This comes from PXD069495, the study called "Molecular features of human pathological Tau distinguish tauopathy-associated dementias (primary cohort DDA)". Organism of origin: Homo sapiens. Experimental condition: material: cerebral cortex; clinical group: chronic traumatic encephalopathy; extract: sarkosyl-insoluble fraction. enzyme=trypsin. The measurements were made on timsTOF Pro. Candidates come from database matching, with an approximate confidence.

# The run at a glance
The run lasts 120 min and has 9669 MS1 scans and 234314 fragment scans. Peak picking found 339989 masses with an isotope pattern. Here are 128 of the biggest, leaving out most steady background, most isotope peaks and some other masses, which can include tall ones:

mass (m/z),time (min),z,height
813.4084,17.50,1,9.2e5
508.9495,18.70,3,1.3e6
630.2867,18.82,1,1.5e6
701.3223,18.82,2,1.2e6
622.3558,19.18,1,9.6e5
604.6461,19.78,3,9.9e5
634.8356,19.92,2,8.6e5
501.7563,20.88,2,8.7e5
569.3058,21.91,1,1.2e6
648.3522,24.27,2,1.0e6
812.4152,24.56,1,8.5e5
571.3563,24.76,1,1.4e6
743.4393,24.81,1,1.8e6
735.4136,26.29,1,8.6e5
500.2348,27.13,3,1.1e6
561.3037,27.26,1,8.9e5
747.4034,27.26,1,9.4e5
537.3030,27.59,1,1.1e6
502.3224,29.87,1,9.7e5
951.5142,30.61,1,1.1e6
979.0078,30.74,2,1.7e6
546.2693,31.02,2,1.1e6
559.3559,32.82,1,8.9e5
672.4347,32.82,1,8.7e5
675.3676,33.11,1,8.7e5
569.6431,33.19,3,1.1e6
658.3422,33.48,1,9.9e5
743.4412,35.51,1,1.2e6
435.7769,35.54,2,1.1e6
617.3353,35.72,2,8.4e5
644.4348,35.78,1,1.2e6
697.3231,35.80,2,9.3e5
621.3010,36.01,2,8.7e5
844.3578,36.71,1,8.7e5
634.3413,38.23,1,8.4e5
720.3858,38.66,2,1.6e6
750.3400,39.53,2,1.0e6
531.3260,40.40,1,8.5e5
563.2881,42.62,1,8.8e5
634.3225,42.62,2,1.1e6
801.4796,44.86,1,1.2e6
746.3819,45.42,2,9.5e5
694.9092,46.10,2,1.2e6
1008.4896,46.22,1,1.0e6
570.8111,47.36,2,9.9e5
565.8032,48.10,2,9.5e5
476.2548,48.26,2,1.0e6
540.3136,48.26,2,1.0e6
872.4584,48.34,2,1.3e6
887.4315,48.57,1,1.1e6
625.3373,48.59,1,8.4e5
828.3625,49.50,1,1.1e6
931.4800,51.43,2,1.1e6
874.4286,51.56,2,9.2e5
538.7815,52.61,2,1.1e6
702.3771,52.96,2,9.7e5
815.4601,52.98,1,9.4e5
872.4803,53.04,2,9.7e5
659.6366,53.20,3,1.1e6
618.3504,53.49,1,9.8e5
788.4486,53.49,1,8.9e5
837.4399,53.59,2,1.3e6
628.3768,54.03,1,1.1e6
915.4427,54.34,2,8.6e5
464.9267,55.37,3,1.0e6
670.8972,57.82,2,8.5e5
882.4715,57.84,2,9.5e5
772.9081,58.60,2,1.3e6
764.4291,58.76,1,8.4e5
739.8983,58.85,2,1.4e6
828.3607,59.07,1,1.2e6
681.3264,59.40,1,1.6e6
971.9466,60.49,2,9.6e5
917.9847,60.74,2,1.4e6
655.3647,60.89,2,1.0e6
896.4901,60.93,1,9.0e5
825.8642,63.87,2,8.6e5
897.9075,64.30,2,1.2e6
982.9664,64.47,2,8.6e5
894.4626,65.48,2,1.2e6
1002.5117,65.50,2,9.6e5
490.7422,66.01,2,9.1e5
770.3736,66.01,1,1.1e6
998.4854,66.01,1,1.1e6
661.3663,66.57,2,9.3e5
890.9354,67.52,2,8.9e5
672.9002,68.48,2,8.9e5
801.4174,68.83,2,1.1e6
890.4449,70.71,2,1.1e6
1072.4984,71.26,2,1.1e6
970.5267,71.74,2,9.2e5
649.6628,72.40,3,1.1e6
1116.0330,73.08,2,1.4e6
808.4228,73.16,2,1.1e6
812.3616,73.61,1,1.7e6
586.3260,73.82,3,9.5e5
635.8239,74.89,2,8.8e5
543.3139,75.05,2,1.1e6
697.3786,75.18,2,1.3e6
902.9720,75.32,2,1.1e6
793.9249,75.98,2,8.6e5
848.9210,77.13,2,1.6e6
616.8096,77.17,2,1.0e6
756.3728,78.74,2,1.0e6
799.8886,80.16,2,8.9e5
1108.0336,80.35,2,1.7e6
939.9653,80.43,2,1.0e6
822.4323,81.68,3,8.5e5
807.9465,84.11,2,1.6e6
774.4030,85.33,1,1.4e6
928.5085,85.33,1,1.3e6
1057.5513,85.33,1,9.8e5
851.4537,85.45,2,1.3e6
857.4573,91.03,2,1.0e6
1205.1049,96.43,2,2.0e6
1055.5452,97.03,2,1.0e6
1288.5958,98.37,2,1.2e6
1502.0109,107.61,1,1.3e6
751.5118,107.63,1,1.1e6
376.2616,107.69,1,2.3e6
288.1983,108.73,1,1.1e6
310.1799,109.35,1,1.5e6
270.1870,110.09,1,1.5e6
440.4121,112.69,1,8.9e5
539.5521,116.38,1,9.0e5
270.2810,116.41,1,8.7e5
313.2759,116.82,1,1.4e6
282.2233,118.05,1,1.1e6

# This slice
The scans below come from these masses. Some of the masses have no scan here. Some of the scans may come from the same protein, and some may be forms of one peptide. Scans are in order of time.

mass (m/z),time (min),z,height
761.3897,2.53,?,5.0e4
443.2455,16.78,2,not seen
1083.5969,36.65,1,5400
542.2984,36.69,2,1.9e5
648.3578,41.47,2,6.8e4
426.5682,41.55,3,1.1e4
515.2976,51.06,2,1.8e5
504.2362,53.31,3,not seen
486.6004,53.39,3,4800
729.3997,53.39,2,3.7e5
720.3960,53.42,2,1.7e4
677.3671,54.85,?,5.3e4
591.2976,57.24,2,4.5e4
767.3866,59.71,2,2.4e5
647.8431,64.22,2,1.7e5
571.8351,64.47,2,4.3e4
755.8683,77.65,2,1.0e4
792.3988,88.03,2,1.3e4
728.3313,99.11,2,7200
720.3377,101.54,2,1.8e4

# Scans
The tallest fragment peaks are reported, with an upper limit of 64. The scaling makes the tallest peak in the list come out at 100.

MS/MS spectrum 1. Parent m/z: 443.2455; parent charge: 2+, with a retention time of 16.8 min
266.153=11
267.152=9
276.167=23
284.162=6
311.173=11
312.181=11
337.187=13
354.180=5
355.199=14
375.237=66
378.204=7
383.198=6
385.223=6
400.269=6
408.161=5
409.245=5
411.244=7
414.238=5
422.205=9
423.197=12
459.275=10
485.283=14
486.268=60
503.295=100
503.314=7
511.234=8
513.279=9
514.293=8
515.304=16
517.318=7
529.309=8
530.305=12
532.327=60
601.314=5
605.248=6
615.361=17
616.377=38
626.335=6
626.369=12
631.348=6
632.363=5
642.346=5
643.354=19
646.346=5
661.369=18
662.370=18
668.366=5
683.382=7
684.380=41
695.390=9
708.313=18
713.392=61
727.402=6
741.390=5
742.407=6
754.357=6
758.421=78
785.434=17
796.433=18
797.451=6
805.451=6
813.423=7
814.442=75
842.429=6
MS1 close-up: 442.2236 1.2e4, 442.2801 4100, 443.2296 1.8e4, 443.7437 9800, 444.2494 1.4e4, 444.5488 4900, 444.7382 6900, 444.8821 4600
Peak labels: 276.167 is y2, 375.237 is y3, 503.295 is y4, 616.377 is y5, 814.442 is y7, 383.198 is b4, 485.283 is y4-18, 486.268 is y4-17, 668.366 is y6-17, 796.433 is y7-18, 355.199 is a4, 311.173 is S[Dehydrated]LQ internal
Suggested sequence: AES[Dehydrated]LQVTR
Certainty: 60%
Not ruled out: AE[Dehydrated]SLQVTR, probability 25%

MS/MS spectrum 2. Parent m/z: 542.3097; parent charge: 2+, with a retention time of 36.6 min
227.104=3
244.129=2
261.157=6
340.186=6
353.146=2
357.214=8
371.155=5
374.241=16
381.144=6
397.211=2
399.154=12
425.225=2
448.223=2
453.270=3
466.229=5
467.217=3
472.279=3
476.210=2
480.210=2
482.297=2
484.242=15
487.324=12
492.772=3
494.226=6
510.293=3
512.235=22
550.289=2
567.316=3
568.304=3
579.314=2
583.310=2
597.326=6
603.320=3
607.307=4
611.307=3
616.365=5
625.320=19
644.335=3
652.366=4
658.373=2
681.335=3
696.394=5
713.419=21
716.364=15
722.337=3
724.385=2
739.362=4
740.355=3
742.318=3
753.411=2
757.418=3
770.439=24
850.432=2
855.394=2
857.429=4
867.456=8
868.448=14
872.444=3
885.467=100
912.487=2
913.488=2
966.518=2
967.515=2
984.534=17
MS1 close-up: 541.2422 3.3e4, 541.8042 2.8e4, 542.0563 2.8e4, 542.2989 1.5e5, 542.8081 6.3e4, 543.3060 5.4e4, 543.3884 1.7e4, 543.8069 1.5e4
Peak labels: 261.157 is y2, 374.241 is y3, 487.324 is y4, 616.365 is y5, 713.419 is y6, 357.214 is y6^2, 770.439 is y7, 885.467 is y8, 984.534 is y9, 492.772 is y9^2, 244.129 is y2-17, 696.394 is y6-17, 753.411 is y7-17, 867.456 is y8-18, 868.448 is y8-17, 966.518 is y9-18, 967.515 is y9-17, 227.104 is PE internal, 340.186 is PEI internal, 397.211 is GPEI internal, 399.154 is N[Deamidated]GPE internal, 453.270 is PEIL internal, 567.316 is PEILN internal
Suggested sequence: VVN[Deamidated]GPEILNK
Certainty: 99%

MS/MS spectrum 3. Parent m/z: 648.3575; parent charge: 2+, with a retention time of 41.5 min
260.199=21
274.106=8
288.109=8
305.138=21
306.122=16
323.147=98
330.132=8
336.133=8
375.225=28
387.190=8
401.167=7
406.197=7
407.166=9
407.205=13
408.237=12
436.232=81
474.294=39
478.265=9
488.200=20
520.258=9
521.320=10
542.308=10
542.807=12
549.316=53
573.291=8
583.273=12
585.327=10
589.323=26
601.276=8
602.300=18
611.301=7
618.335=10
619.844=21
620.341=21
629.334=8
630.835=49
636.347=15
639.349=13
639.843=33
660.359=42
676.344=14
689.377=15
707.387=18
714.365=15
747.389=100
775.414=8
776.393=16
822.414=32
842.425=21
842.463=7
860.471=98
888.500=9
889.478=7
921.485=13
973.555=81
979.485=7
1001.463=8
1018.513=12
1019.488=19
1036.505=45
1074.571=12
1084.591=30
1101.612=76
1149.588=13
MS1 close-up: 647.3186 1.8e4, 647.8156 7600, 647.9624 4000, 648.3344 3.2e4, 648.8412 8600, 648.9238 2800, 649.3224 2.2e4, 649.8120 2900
Peak labels: 260.199 is y2, 375.225 is y3, 474.294 is y4, 589.323 is y5, 660.359 is y6, 747.389 is y7, 860.471 is y8, 973.555 is y9, 1101.612 is y10, 619.844 is y11^2, 323.147 is b3, 436.232 is b4, 549.316 is b5, 636.347 is b6, 707.387 is b7, 822.414 is b8, 921.485 is b9, 1036.505 is b10, 1149.588 is b11, 842.463 is y8-18, 1084.591 is y10-17, 542.308 is y10-18^2, 305.138 is b3-18, 306.122 is b3-17, 618.335 is b6-18, 689.377 is b7-18, 1019.488 is b10-17, 408.237 is a4, 521.320 is a5, 639.349 is parent-18^2, 639.843 is parent-17^2, 274.106 is SAD internal, 330.132 is DVD internal, 387.190 is LSAD internal, 401.167 is ADVD internal, 542.807 is y10-18^2 13C, 620.341 is y11^2 13C
Suggested sequence: GHQLLSADVDIK
Certainty: 99%

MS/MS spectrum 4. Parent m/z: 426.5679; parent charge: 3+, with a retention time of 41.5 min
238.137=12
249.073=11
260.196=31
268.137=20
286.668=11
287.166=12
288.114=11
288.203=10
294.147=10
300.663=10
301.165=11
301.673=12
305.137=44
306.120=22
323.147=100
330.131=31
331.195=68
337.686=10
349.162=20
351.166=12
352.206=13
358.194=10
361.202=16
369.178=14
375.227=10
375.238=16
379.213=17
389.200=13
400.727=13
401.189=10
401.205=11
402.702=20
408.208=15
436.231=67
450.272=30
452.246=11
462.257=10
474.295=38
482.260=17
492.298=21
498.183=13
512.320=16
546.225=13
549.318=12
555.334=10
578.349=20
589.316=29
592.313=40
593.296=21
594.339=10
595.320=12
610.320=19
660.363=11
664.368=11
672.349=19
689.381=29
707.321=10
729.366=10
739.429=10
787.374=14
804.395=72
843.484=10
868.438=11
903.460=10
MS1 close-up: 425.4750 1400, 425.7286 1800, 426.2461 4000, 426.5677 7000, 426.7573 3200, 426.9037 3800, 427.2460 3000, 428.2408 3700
Relative to scan 3, this peptide measures about 18.02 Da lighter. Shared peaks include scan 3's b3, b4, b5, y2, y3, y4, y5 and y6. Moved by the same mass: scan 3's b7 to 689.381, b8 to 804.395, b9 to 903.460, y7 to 729.366.
Peak labels: 260.196 is y2, 375.227 is y3, 474.295 is y4, 589.316 is y5, 660.363 is y6, 729.366 is y7, 323.147 is b3, 436.231 is b4, 549.318 is b5, 689.381 is b7, 804.395 is b8, 402.702 is b8^2, 903.460 is b9, 452.246 is b9^2, 358.194 is y3-17, 305.137 is b3-18, 306.120 is b3-17, 300.663 is b6-18^2, 672.349 is b7-17, 787.374 is b8-17, 330.131 is DVD internal, 369.178 is LS[Dehydrated]AD internal, 492.298 is HQLL internal
Suggested sequence: GHQLLS[Dehydrated]ADVDIK
Certainty: 90%

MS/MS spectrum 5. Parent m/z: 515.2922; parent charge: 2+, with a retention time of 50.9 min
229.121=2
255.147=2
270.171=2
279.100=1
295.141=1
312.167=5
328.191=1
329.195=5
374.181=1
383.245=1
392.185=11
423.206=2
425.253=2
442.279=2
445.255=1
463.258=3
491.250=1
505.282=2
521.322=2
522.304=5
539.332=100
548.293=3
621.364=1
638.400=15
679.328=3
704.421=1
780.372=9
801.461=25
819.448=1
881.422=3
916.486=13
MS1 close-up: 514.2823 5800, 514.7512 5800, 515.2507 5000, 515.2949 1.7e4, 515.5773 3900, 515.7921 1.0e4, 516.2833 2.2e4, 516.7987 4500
Peak labels: 329.195 is y3, 442.279 is y4, 539.332 is y5, 270.171 is y5^2, 638.400 is y6, 801.461 is y7, 916.486 is y8, 229.121 is b2, 392.185 is b3, 491.250 is b4, 255.147 is y2-17, 312.167 is y3-17, 425.253 is y4-17, 522.304 is y5-17, 621.364 is y6-17, 463.258 is a4, 279.100 is DY internal
Suggested sequence: LDYVPIGPR
Certainty: 99%

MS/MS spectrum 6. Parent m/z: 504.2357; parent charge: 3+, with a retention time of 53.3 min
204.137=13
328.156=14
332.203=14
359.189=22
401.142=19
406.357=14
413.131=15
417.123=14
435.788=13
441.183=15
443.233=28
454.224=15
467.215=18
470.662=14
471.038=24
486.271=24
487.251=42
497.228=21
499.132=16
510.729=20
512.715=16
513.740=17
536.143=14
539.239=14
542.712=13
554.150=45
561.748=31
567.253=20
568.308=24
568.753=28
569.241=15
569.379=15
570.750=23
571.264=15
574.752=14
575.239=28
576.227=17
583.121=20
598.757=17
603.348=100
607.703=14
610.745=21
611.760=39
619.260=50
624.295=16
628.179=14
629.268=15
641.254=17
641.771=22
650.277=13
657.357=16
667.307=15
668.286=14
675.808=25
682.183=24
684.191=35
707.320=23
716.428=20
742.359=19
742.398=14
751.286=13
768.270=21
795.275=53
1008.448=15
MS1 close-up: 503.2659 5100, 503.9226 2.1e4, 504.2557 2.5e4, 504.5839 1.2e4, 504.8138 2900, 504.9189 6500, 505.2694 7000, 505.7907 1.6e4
Peak labels: 603.348 is y5, 716.428 is y6, 682.183 is b6, 795.275 is b7, 359.189 is y3-17, 486.271 is y4-18, 487.251 is y4-17, 641.254 is y11-17^2
Suggested sequence: VLDDGELLVQQTK and an iron(III) ion in place of three protons (+52.911 Da), position not fixed by the fragments
Certainty: 40%
Not ruled out: another sequence or form, probability 60%

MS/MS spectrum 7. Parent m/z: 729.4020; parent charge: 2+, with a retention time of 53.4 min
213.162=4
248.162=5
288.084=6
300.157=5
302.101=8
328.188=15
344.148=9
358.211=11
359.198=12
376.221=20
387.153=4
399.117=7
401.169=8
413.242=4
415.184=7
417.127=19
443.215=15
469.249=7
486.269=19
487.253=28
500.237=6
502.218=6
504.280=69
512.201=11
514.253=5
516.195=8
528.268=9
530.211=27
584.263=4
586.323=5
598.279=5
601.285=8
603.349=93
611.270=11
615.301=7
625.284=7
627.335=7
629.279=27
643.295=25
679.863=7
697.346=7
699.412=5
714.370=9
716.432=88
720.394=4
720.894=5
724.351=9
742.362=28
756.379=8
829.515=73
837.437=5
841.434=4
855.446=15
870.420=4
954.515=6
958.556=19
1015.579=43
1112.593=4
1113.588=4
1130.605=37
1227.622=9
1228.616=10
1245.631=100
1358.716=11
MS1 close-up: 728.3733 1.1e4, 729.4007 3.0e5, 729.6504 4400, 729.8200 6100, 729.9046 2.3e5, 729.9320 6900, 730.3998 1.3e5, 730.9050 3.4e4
Peak labels: 248.162 is y2, 376.221 is y3, 504.280 is y4, 603.349 is y5, 716.432 is y6, 829.515 is y7, 958.556 is y8, 1015.579 is y9, 1130.605 is y10, 1245.631 is y11, 1358.716 is y12, 679.863 is y12^2, 213.162 is b2, 328.188 is b3, 443.215 is b4, 500.237 is b5, 629.279 is b6, 742.362 is b7, 855.446 is b8, 954.515 is b9, 358.211 is y3-18, 359.198 is y3-17, 486.269 is y4-18, 487.253 is y4-17, 586.323 is y5-17, 699.412 is y6-17, 1112.593 is y10-18, 1113.588 is y10-17, 1227.622 is y11-18, 1228.616 is y11-17, 611.270 is b6-18, 724.351 is b7-18, 837.437 is b8-18, 601.285 is a6, 714.370 is a7, 720.394 is parent-18^2, 288.084 is DDG internal, 300.157 is GEL internal, 302.101 is DGE internal, 344.148 is LDD internal, 401.169 is LDDG internal, 413.242 is GELL internal, 415.184 is DGEL internal, 417.127 is DDGE internal, 720.894 is parent-18^2 13C
Suggested sequence: VLDDGELLVQQTK
Certainty: 99%

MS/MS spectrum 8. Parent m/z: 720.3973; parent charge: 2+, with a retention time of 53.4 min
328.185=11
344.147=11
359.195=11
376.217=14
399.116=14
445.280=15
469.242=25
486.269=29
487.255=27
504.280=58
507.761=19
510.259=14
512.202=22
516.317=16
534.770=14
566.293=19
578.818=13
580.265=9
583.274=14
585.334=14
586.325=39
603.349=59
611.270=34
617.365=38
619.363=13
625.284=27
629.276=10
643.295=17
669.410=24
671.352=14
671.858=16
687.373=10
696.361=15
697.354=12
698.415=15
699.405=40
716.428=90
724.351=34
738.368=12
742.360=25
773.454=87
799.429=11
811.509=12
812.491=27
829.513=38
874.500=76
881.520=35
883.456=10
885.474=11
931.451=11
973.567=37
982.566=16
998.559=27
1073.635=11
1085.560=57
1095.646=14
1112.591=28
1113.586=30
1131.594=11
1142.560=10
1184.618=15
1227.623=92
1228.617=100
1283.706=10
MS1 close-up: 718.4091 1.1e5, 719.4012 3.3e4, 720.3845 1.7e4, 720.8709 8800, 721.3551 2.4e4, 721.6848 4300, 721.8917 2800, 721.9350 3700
Against scan 7, the neutral mass is about 18.01 Da lighter. The peaks in common include scan 7's b3, y3, y4, y5, y6 and y7. Moved by the same mass: that scan's b6 to 611.270, b7 to 724.351, y10 to 1112.591, y11 to 1227.623.
Peak labels: 376.217 is y3, 504.280 is y4, 603.349 is y5, 716.428 is y6, 829.513 is y7, 1112.591 is y10, 1227.623 is y11, 328.185 is b3, 611.270 is b6, 724.351 is b7, 359.195 is y3-17, 486.269 is y4-18, 487.255 is y4-17, 585.334 is y5-18, 586.325 is y5-17, 698.415 is y6-18, 699.405 is y6-17, 811.509 is y7-18, 812.491 is y7-17, 998.559 is y9-17, 583.274 is a6, 399.116 is DD[Dehydrated]GE internal, 1113.586 is y10 13C, 1228.617 is y11 13C
Suggested sequence: VLDD[Dehydrated]GELLVQQTK
Certainty: 50%
Not ruled out: VLDDGE[Dehydrated]LLVQQTK, probability 35%; another sequence or form, probability 15%

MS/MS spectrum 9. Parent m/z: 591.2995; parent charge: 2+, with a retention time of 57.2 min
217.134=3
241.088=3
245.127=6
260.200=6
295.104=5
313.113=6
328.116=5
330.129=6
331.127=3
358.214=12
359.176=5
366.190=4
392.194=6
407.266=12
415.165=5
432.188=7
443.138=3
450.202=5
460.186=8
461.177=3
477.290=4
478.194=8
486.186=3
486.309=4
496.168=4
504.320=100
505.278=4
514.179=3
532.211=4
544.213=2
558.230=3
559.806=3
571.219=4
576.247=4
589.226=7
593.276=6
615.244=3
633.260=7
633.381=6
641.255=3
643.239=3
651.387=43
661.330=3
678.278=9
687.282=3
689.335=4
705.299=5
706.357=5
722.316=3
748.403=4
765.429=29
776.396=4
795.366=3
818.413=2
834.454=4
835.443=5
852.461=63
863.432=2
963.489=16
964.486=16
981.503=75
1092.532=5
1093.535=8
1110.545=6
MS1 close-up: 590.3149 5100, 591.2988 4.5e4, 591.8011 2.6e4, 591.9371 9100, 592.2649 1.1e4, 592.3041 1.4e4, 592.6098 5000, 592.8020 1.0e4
Peak labels: 260.200 is y2, 407.266 is y3, 504.320 is y4, 651.387 is y5, 765.429 is y6, 852.461 is y7, 981.503 is y8, 1110.545 is y9, 330.129 is b3, 678.278 is b6, 486.309 is y4-18, 748.403 is y6-17, 834.454 is y7-18, 835.443 is y7-17, 963.489 is y8-18, 964.486 is y8-17, 1092.532 is y9-18, 514.179 is b5-17, 217.134 is FP-28 internal, 245.127 is FP internal, 313.113 is ESN-18 internal, 331.127 is ESN internal, 358.214 is PFI internal, 392.194 is FPF internal, 478.194 is ESNF internal, 505.278 is FPFI internal
Suggested sequence: AEESNFPFIK
Certainty: 99%

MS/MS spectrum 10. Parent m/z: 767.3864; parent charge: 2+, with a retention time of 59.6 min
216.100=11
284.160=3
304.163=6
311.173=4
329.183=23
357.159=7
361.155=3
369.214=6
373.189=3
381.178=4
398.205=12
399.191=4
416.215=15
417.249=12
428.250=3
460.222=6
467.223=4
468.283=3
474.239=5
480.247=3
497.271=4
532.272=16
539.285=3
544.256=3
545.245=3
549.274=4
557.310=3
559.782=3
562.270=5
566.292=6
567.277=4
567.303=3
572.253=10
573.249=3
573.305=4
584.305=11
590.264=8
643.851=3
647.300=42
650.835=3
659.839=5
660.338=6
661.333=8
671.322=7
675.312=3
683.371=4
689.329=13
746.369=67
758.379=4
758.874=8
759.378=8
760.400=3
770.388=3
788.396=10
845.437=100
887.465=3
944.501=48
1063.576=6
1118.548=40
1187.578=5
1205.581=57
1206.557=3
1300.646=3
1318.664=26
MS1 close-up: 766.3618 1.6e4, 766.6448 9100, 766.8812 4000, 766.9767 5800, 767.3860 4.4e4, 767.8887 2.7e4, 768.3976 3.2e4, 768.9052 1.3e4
Peak labels: 304.163 is y2, 417.249 is y3, 532.272 is y4, 647.300 is y5, 746.369 is y6, 845.437 is y7, 944.501 is y8, 1118.548 is y9, 559.782 is y9^2, 1205.581 is y10, 1318.664 is y11, 659.839 is y11^2, 216.100 is b2, 329.183 is b3, 416.215 is b4, 590.264 is b5, 689.329 is b6, 788.396 is b7, 887.465 is b8, 1187.578 is y10-18, 1300.646 is y11-18, 650.835 is y11-18^2, 311.173 is b3-18, 398.205 is b4-18, 399.191 is b4-17, 572.253 is b5-18, 671.322 is b6-18, 770.388 is b7-18, 562.270 is a5, 661.333 is a6, 760.400 is a7, 758.379 is parent-18^2, 758.874 is parent-17^2, 361.155 is SC[Propionamide]V internal, 373.189 is C[Propionamide]VV internal, 460.222 is SC[Propionamide]VV internal, 474.239 is LSC[Propionamide]V internal, 660.338 is y11^2 13C, 759.378 is parent-17^2 13C
Suggested sequence: SQLSC[Propionamide]VVVDDIER
Certainty: 99%

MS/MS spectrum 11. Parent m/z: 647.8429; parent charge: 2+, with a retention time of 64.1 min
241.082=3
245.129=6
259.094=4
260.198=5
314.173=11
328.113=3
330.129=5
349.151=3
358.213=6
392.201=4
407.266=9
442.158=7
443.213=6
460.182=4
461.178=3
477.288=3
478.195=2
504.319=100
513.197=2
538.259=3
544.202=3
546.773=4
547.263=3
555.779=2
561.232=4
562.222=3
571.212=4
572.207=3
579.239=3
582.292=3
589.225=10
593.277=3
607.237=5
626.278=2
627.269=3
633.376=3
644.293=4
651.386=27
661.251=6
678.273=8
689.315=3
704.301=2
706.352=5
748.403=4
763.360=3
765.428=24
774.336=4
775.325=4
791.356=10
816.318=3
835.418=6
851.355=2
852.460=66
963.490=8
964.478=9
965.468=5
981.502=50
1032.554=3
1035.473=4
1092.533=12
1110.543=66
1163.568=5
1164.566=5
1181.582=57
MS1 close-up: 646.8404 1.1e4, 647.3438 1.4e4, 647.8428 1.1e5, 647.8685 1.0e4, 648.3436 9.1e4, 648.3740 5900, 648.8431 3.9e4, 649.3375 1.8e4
Against scan 9, this peptide measures about 113.09 Da heavier. Shared peaks include scan 9's y2, y3, y4, y5, y6, y7, y8 and y9. Shifted by that mass: that scan's b3 to 443.213 (b4 here), b6 to 791.356 (b7 here).
Peak labels: 260.198 is y2, 407.266 is y3, 504.319 is y4, 651.386 is y5, 765.428 is y6, 852.460 is y7, 981.502 is y8, 1110.543 is y9, 555.779 is y9^2, 1181.582 is y10, 314.173 is b3, 443.213 is b4, 644.293 is b6, 791.356 is b7, 1035.473 is b9, 748.403 is y6-17, 963.490 is y8-18, 964.478 is y8-17, 1092.533 is y9-18, 546.773 is y9-18^2, 547.263 is y9-17^2, 1163.568 is y10-18, 1164.566 is y10-17, 582.292 is y10-18^2, 626.278 is b6-18, 627.269 is b6-17, 774.336 is b7-17, 763.360 is a7, 241.082 is EE-18 internal, 245.129 is FP internal, 259.094 is EE internal, 330.129 is AEE internal, 349.151 is SNF internal, 358.213 is PFI internal, 478.195 is ESNF internal
Suggested sequence: IAEESNFPFIK
Certainty: 99%

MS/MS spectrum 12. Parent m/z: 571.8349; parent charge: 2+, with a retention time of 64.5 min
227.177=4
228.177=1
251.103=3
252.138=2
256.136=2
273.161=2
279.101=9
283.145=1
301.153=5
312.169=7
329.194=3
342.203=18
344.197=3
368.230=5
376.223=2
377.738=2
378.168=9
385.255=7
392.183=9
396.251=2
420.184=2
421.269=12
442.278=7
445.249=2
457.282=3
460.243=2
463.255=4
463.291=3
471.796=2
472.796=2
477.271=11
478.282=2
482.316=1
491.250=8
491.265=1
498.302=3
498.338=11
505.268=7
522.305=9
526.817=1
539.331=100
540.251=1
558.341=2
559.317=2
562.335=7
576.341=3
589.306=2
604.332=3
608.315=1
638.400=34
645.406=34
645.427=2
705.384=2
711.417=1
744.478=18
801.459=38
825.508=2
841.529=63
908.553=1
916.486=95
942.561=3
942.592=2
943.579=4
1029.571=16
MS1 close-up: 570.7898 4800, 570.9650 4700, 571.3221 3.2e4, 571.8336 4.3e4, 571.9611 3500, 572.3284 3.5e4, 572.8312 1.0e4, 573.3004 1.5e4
Relative to scan 5, the neutral mass is about 113.09 Da heavier. The peaks in common include scan 5's y3, y4, y5, y6, y7 and y8. Moved by the same mass: scan 5's b2 to 342.203 (b3 here), b3 to 505.268 (b4 here), b4 to 604.332 (b5 here).
Peak labels: 329.194 is y3, 442.278 is y4, 539.331 is y5, 638.400 is y6, 801.459 is y7, 916.486 is y8, 1029.571 is y9, 227.177 is b2, 342.203 is b3, 505.268 is b4, 604.332 is b5, 312.169 is y3-17, 522.305 is y5-17, 477.271 is a4, 576.341 is a5, 378.168 is DYV internal, 392.183 is LDY internal, 491.250 is LDYV internal
Suggested sequence: LLDYVPIGPR
Certainty: 99%

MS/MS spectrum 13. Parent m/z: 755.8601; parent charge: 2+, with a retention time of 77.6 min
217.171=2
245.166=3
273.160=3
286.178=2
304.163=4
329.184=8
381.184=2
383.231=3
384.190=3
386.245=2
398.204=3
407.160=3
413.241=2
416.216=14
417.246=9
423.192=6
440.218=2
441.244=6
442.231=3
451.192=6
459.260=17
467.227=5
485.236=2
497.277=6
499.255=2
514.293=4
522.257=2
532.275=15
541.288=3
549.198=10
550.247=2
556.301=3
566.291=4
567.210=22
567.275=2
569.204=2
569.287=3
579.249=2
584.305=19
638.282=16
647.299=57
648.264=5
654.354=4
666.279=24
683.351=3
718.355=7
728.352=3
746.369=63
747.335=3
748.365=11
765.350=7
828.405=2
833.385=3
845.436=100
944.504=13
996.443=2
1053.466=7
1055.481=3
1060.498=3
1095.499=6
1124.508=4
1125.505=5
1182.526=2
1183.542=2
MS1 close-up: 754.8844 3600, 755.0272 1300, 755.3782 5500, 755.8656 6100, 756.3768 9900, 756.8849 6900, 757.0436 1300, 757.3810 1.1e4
Compared with scan 10, the neutral mass is about 23.05 Da lighter. Shared peaks include scan 10's b4, y2, y3, y4, y5, y6, y7 and y8. Shifted by that mass: that scan's b5 to 567.210, b6 to 666.279, b7 to 765.350, y9 to 1095.499, y10 to 1182.526.
Peak labels: 304.163 is y2, 417.246 is y3, 532.275 is y4, 647.299 is y5, 746.369 is y6, 845.436 is y7, 944.504 is y8, 1095.499 is y9, 1182.526 is y10, 329.184 is b3, 416.216 is b4, 567.210 is b5, 666.279 is b6, 765.350 is b7, 728.352 is y6-18, 828.405 is y7-17, 398.204 is b4-18, 549.198 is b5-18, 648.264 is b6-18, 638.282 is a6, 747.335 is parent-17^2, 413.241 is VVVD internal
Suggested sequence: SQLSC[Trioxidation]VVVDDIER
Certainty: 90%

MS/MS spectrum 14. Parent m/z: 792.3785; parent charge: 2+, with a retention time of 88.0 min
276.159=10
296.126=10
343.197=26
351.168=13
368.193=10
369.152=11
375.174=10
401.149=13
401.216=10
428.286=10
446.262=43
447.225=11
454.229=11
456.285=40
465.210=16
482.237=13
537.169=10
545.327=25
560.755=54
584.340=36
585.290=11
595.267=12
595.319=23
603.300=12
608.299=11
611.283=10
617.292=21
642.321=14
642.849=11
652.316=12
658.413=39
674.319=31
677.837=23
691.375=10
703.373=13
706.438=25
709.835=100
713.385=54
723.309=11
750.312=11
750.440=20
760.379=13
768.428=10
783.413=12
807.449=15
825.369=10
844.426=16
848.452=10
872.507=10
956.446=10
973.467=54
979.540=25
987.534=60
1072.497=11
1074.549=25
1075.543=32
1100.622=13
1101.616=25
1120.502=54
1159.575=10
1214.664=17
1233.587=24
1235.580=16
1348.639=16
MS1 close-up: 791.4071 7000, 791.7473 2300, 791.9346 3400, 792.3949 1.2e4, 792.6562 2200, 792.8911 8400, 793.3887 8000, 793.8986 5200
Peak labels: 351.168 is y3, 611.283 is y5, 343.197 is b3, 456.285 is b4, 584.340 is b5, 713.385 is b6, 844.426 is b7, 973.467 is b8, 1120.502 is b9, 560.755 is b9^2, 1233.587 is b10, 617.292 is b10^2, 674.319 is b11^2, 709.835 is b12^2, 447.225 is y4-17, 723.309 is y6-17, 956.446 is b8-17, 428.286 is a4, 760.379 is parent-64^2, 537.169 is EMEM[Oxidation] internal
Suggested sequence: KDVLQEMEM[Oxidation]LNAF
Certainty: 99%

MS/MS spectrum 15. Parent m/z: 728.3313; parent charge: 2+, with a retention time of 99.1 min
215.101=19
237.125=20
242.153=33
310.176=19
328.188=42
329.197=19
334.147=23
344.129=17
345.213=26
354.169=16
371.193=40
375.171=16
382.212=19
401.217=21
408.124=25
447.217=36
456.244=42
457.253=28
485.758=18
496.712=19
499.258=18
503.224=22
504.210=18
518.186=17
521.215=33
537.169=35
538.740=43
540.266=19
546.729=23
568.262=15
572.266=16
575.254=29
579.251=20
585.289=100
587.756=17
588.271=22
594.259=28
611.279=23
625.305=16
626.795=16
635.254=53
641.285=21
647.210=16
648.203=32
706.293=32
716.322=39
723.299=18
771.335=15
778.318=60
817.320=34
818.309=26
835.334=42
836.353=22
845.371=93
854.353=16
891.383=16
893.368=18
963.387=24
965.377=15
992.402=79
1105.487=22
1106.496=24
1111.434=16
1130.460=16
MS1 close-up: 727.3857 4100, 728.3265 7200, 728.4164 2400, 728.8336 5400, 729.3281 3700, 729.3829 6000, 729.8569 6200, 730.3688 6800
Relative to scan 14, this peptide measures about 128.09 Da lighter. Recurring here: that scan's y5. Shifted by that mass: scan 14's b3 to 215.101 (b2 here), b4 to 328.188 (b3 here), b5 to 456.244 (b4 here), b6 to 585.289 (b5 here), b7 to 716.322 (b6 here).
Peak labels: 237.125 is y2, 611.279 is y5, 215.101 is b2, 328.188 is b3, 456.244 is b4, 585.289 is b5, 716.322 is b6, 845.371 is b7, 992.402 is b8, 1105.487 is b9, 447.217 is y4-17, 594.259 is y5-17, 723.299 is y6-17, 854.353 is y7-17, 1111.434 is y9-17, 310.176 is b3-18, 568.262 is b5-17, 371.193 is LQE internal, 375.171 is M[Oxidation]LN internal, 408.124 is MEM[Oxidation] internal, 504.210 is EM[Oxidation]LN internal, 518.186 is QEME internal, 537.169 is EMEM[Oxidation] internal, 1106.496 is b9 13C
Suggested sequence: DVLQEMEM[Oxidation]LNAF
Certainty: 99%

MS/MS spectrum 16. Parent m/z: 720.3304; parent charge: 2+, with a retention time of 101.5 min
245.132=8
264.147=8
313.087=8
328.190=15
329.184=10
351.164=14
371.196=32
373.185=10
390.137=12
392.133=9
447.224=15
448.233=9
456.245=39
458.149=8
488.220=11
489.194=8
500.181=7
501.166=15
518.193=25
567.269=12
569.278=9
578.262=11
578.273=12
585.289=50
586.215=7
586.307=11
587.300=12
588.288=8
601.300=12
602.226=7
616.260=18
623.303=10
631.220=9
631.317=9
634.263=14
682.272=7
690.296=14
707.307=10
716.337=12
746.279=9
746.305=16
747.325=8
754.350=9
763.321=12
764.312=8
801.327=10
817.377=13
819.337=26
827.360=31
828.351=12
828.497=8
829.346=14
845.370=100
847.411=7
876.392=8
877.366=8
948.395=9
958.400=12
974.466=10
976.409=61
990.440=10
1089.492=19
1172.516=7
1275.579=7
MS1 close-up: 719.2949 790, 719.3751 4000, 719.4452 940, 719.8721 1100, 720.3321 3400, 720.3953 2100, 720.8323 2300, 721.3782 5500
Against scan 15, the neutral mass is about 16.00 Da lighter. The peaks in common include that scan's b3, b4, b5, b6 and b7. Moved by the same mass: that scan's b8 to 976.409, b9 to 1089.492.
Peak labels: 351.164 is y3, 328.190 is b3, 456.245 is b4, 585.289 is b5, 716.337 is b6, 845.370 is b7, 976.409 is b8, 1089.492 is b9, 447.224 is y4-17, 578.262 is y5-17, 707.307 is y6-17, 567.269 is b5-18, 827.360 is b7-18, 828.351 is b7-17, 958.400 is b8-18, 817.377 is a7, 245.132 is ML internal, 392.133 is MEM internal, 488.220 is EMLN internal, 518.193 is QEME internal
Suggested sequence: DVLQEMEMLNAF
Certainty: 99%

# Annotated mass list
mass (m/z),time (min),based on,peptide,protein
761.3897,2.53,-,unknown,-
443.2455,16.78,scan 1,AES[Dehydrated]LQVTR (site uncertain),NSF
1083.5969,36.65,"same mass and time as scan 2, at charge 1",VVN[Deamidated]GPEILNK,NSF
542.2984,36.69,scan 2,VVN[Deamidated]GPEILNK,NSF
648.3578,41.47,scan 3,GHQLLSADVDIK,NSF
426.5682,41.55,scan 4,GHQLLS[Dehydrated]ADVDIK,NSF
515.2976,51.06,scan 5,LDYVPIGPR,NSF
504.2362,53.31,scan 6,"VLDDGELLVQQTK and an iron(III) ion in place of three protons (+52.911 Da), position not fixed by the fragments (only a guess)","NSF, if the peptide is right"
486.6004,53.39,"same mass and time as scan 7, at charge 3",VLDDGELLVQQTK,NSF
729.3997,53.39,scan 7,VLDDGELLVQQTK,NSF
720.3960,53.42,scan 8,VLDD[Dehydrated]GELLVQQTK (site uncertain),NSF
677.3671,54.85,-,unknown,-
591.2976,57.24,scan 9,AEESNFPFIK,NSF
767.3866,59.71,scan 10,SQLSC[Propionamide]VVVDDIER,NSF
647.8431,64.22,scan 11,IAEESNFPFIK,NSF
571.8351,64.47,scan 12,LLDYVPIGPR,NSF
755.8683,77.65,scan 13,SQLSC[Trioxidation]VVVDDIER,NSF
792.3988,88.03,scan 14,KDVLQEMEM[Oxidation]LNAF,NSF
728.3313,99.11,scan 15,DVLQEMEM[Oxidation]LNAF,NSF
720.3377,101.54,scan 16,DVLQEMEMLNAF,NSF

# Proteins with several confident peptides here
- Scans 1, 2, 3, 4, 5, 7, 8, 9, 10, 11, 12, 13, 14, 15 and 16: 11 peptides of Vesicle-fusing ATPase (NSF, P46459). These scans cover residues 284-293, 416-427, 470-477, 517-529, 556-566, 595-617 and 649-661 of its 744 residues. Scan 6 may belong here too.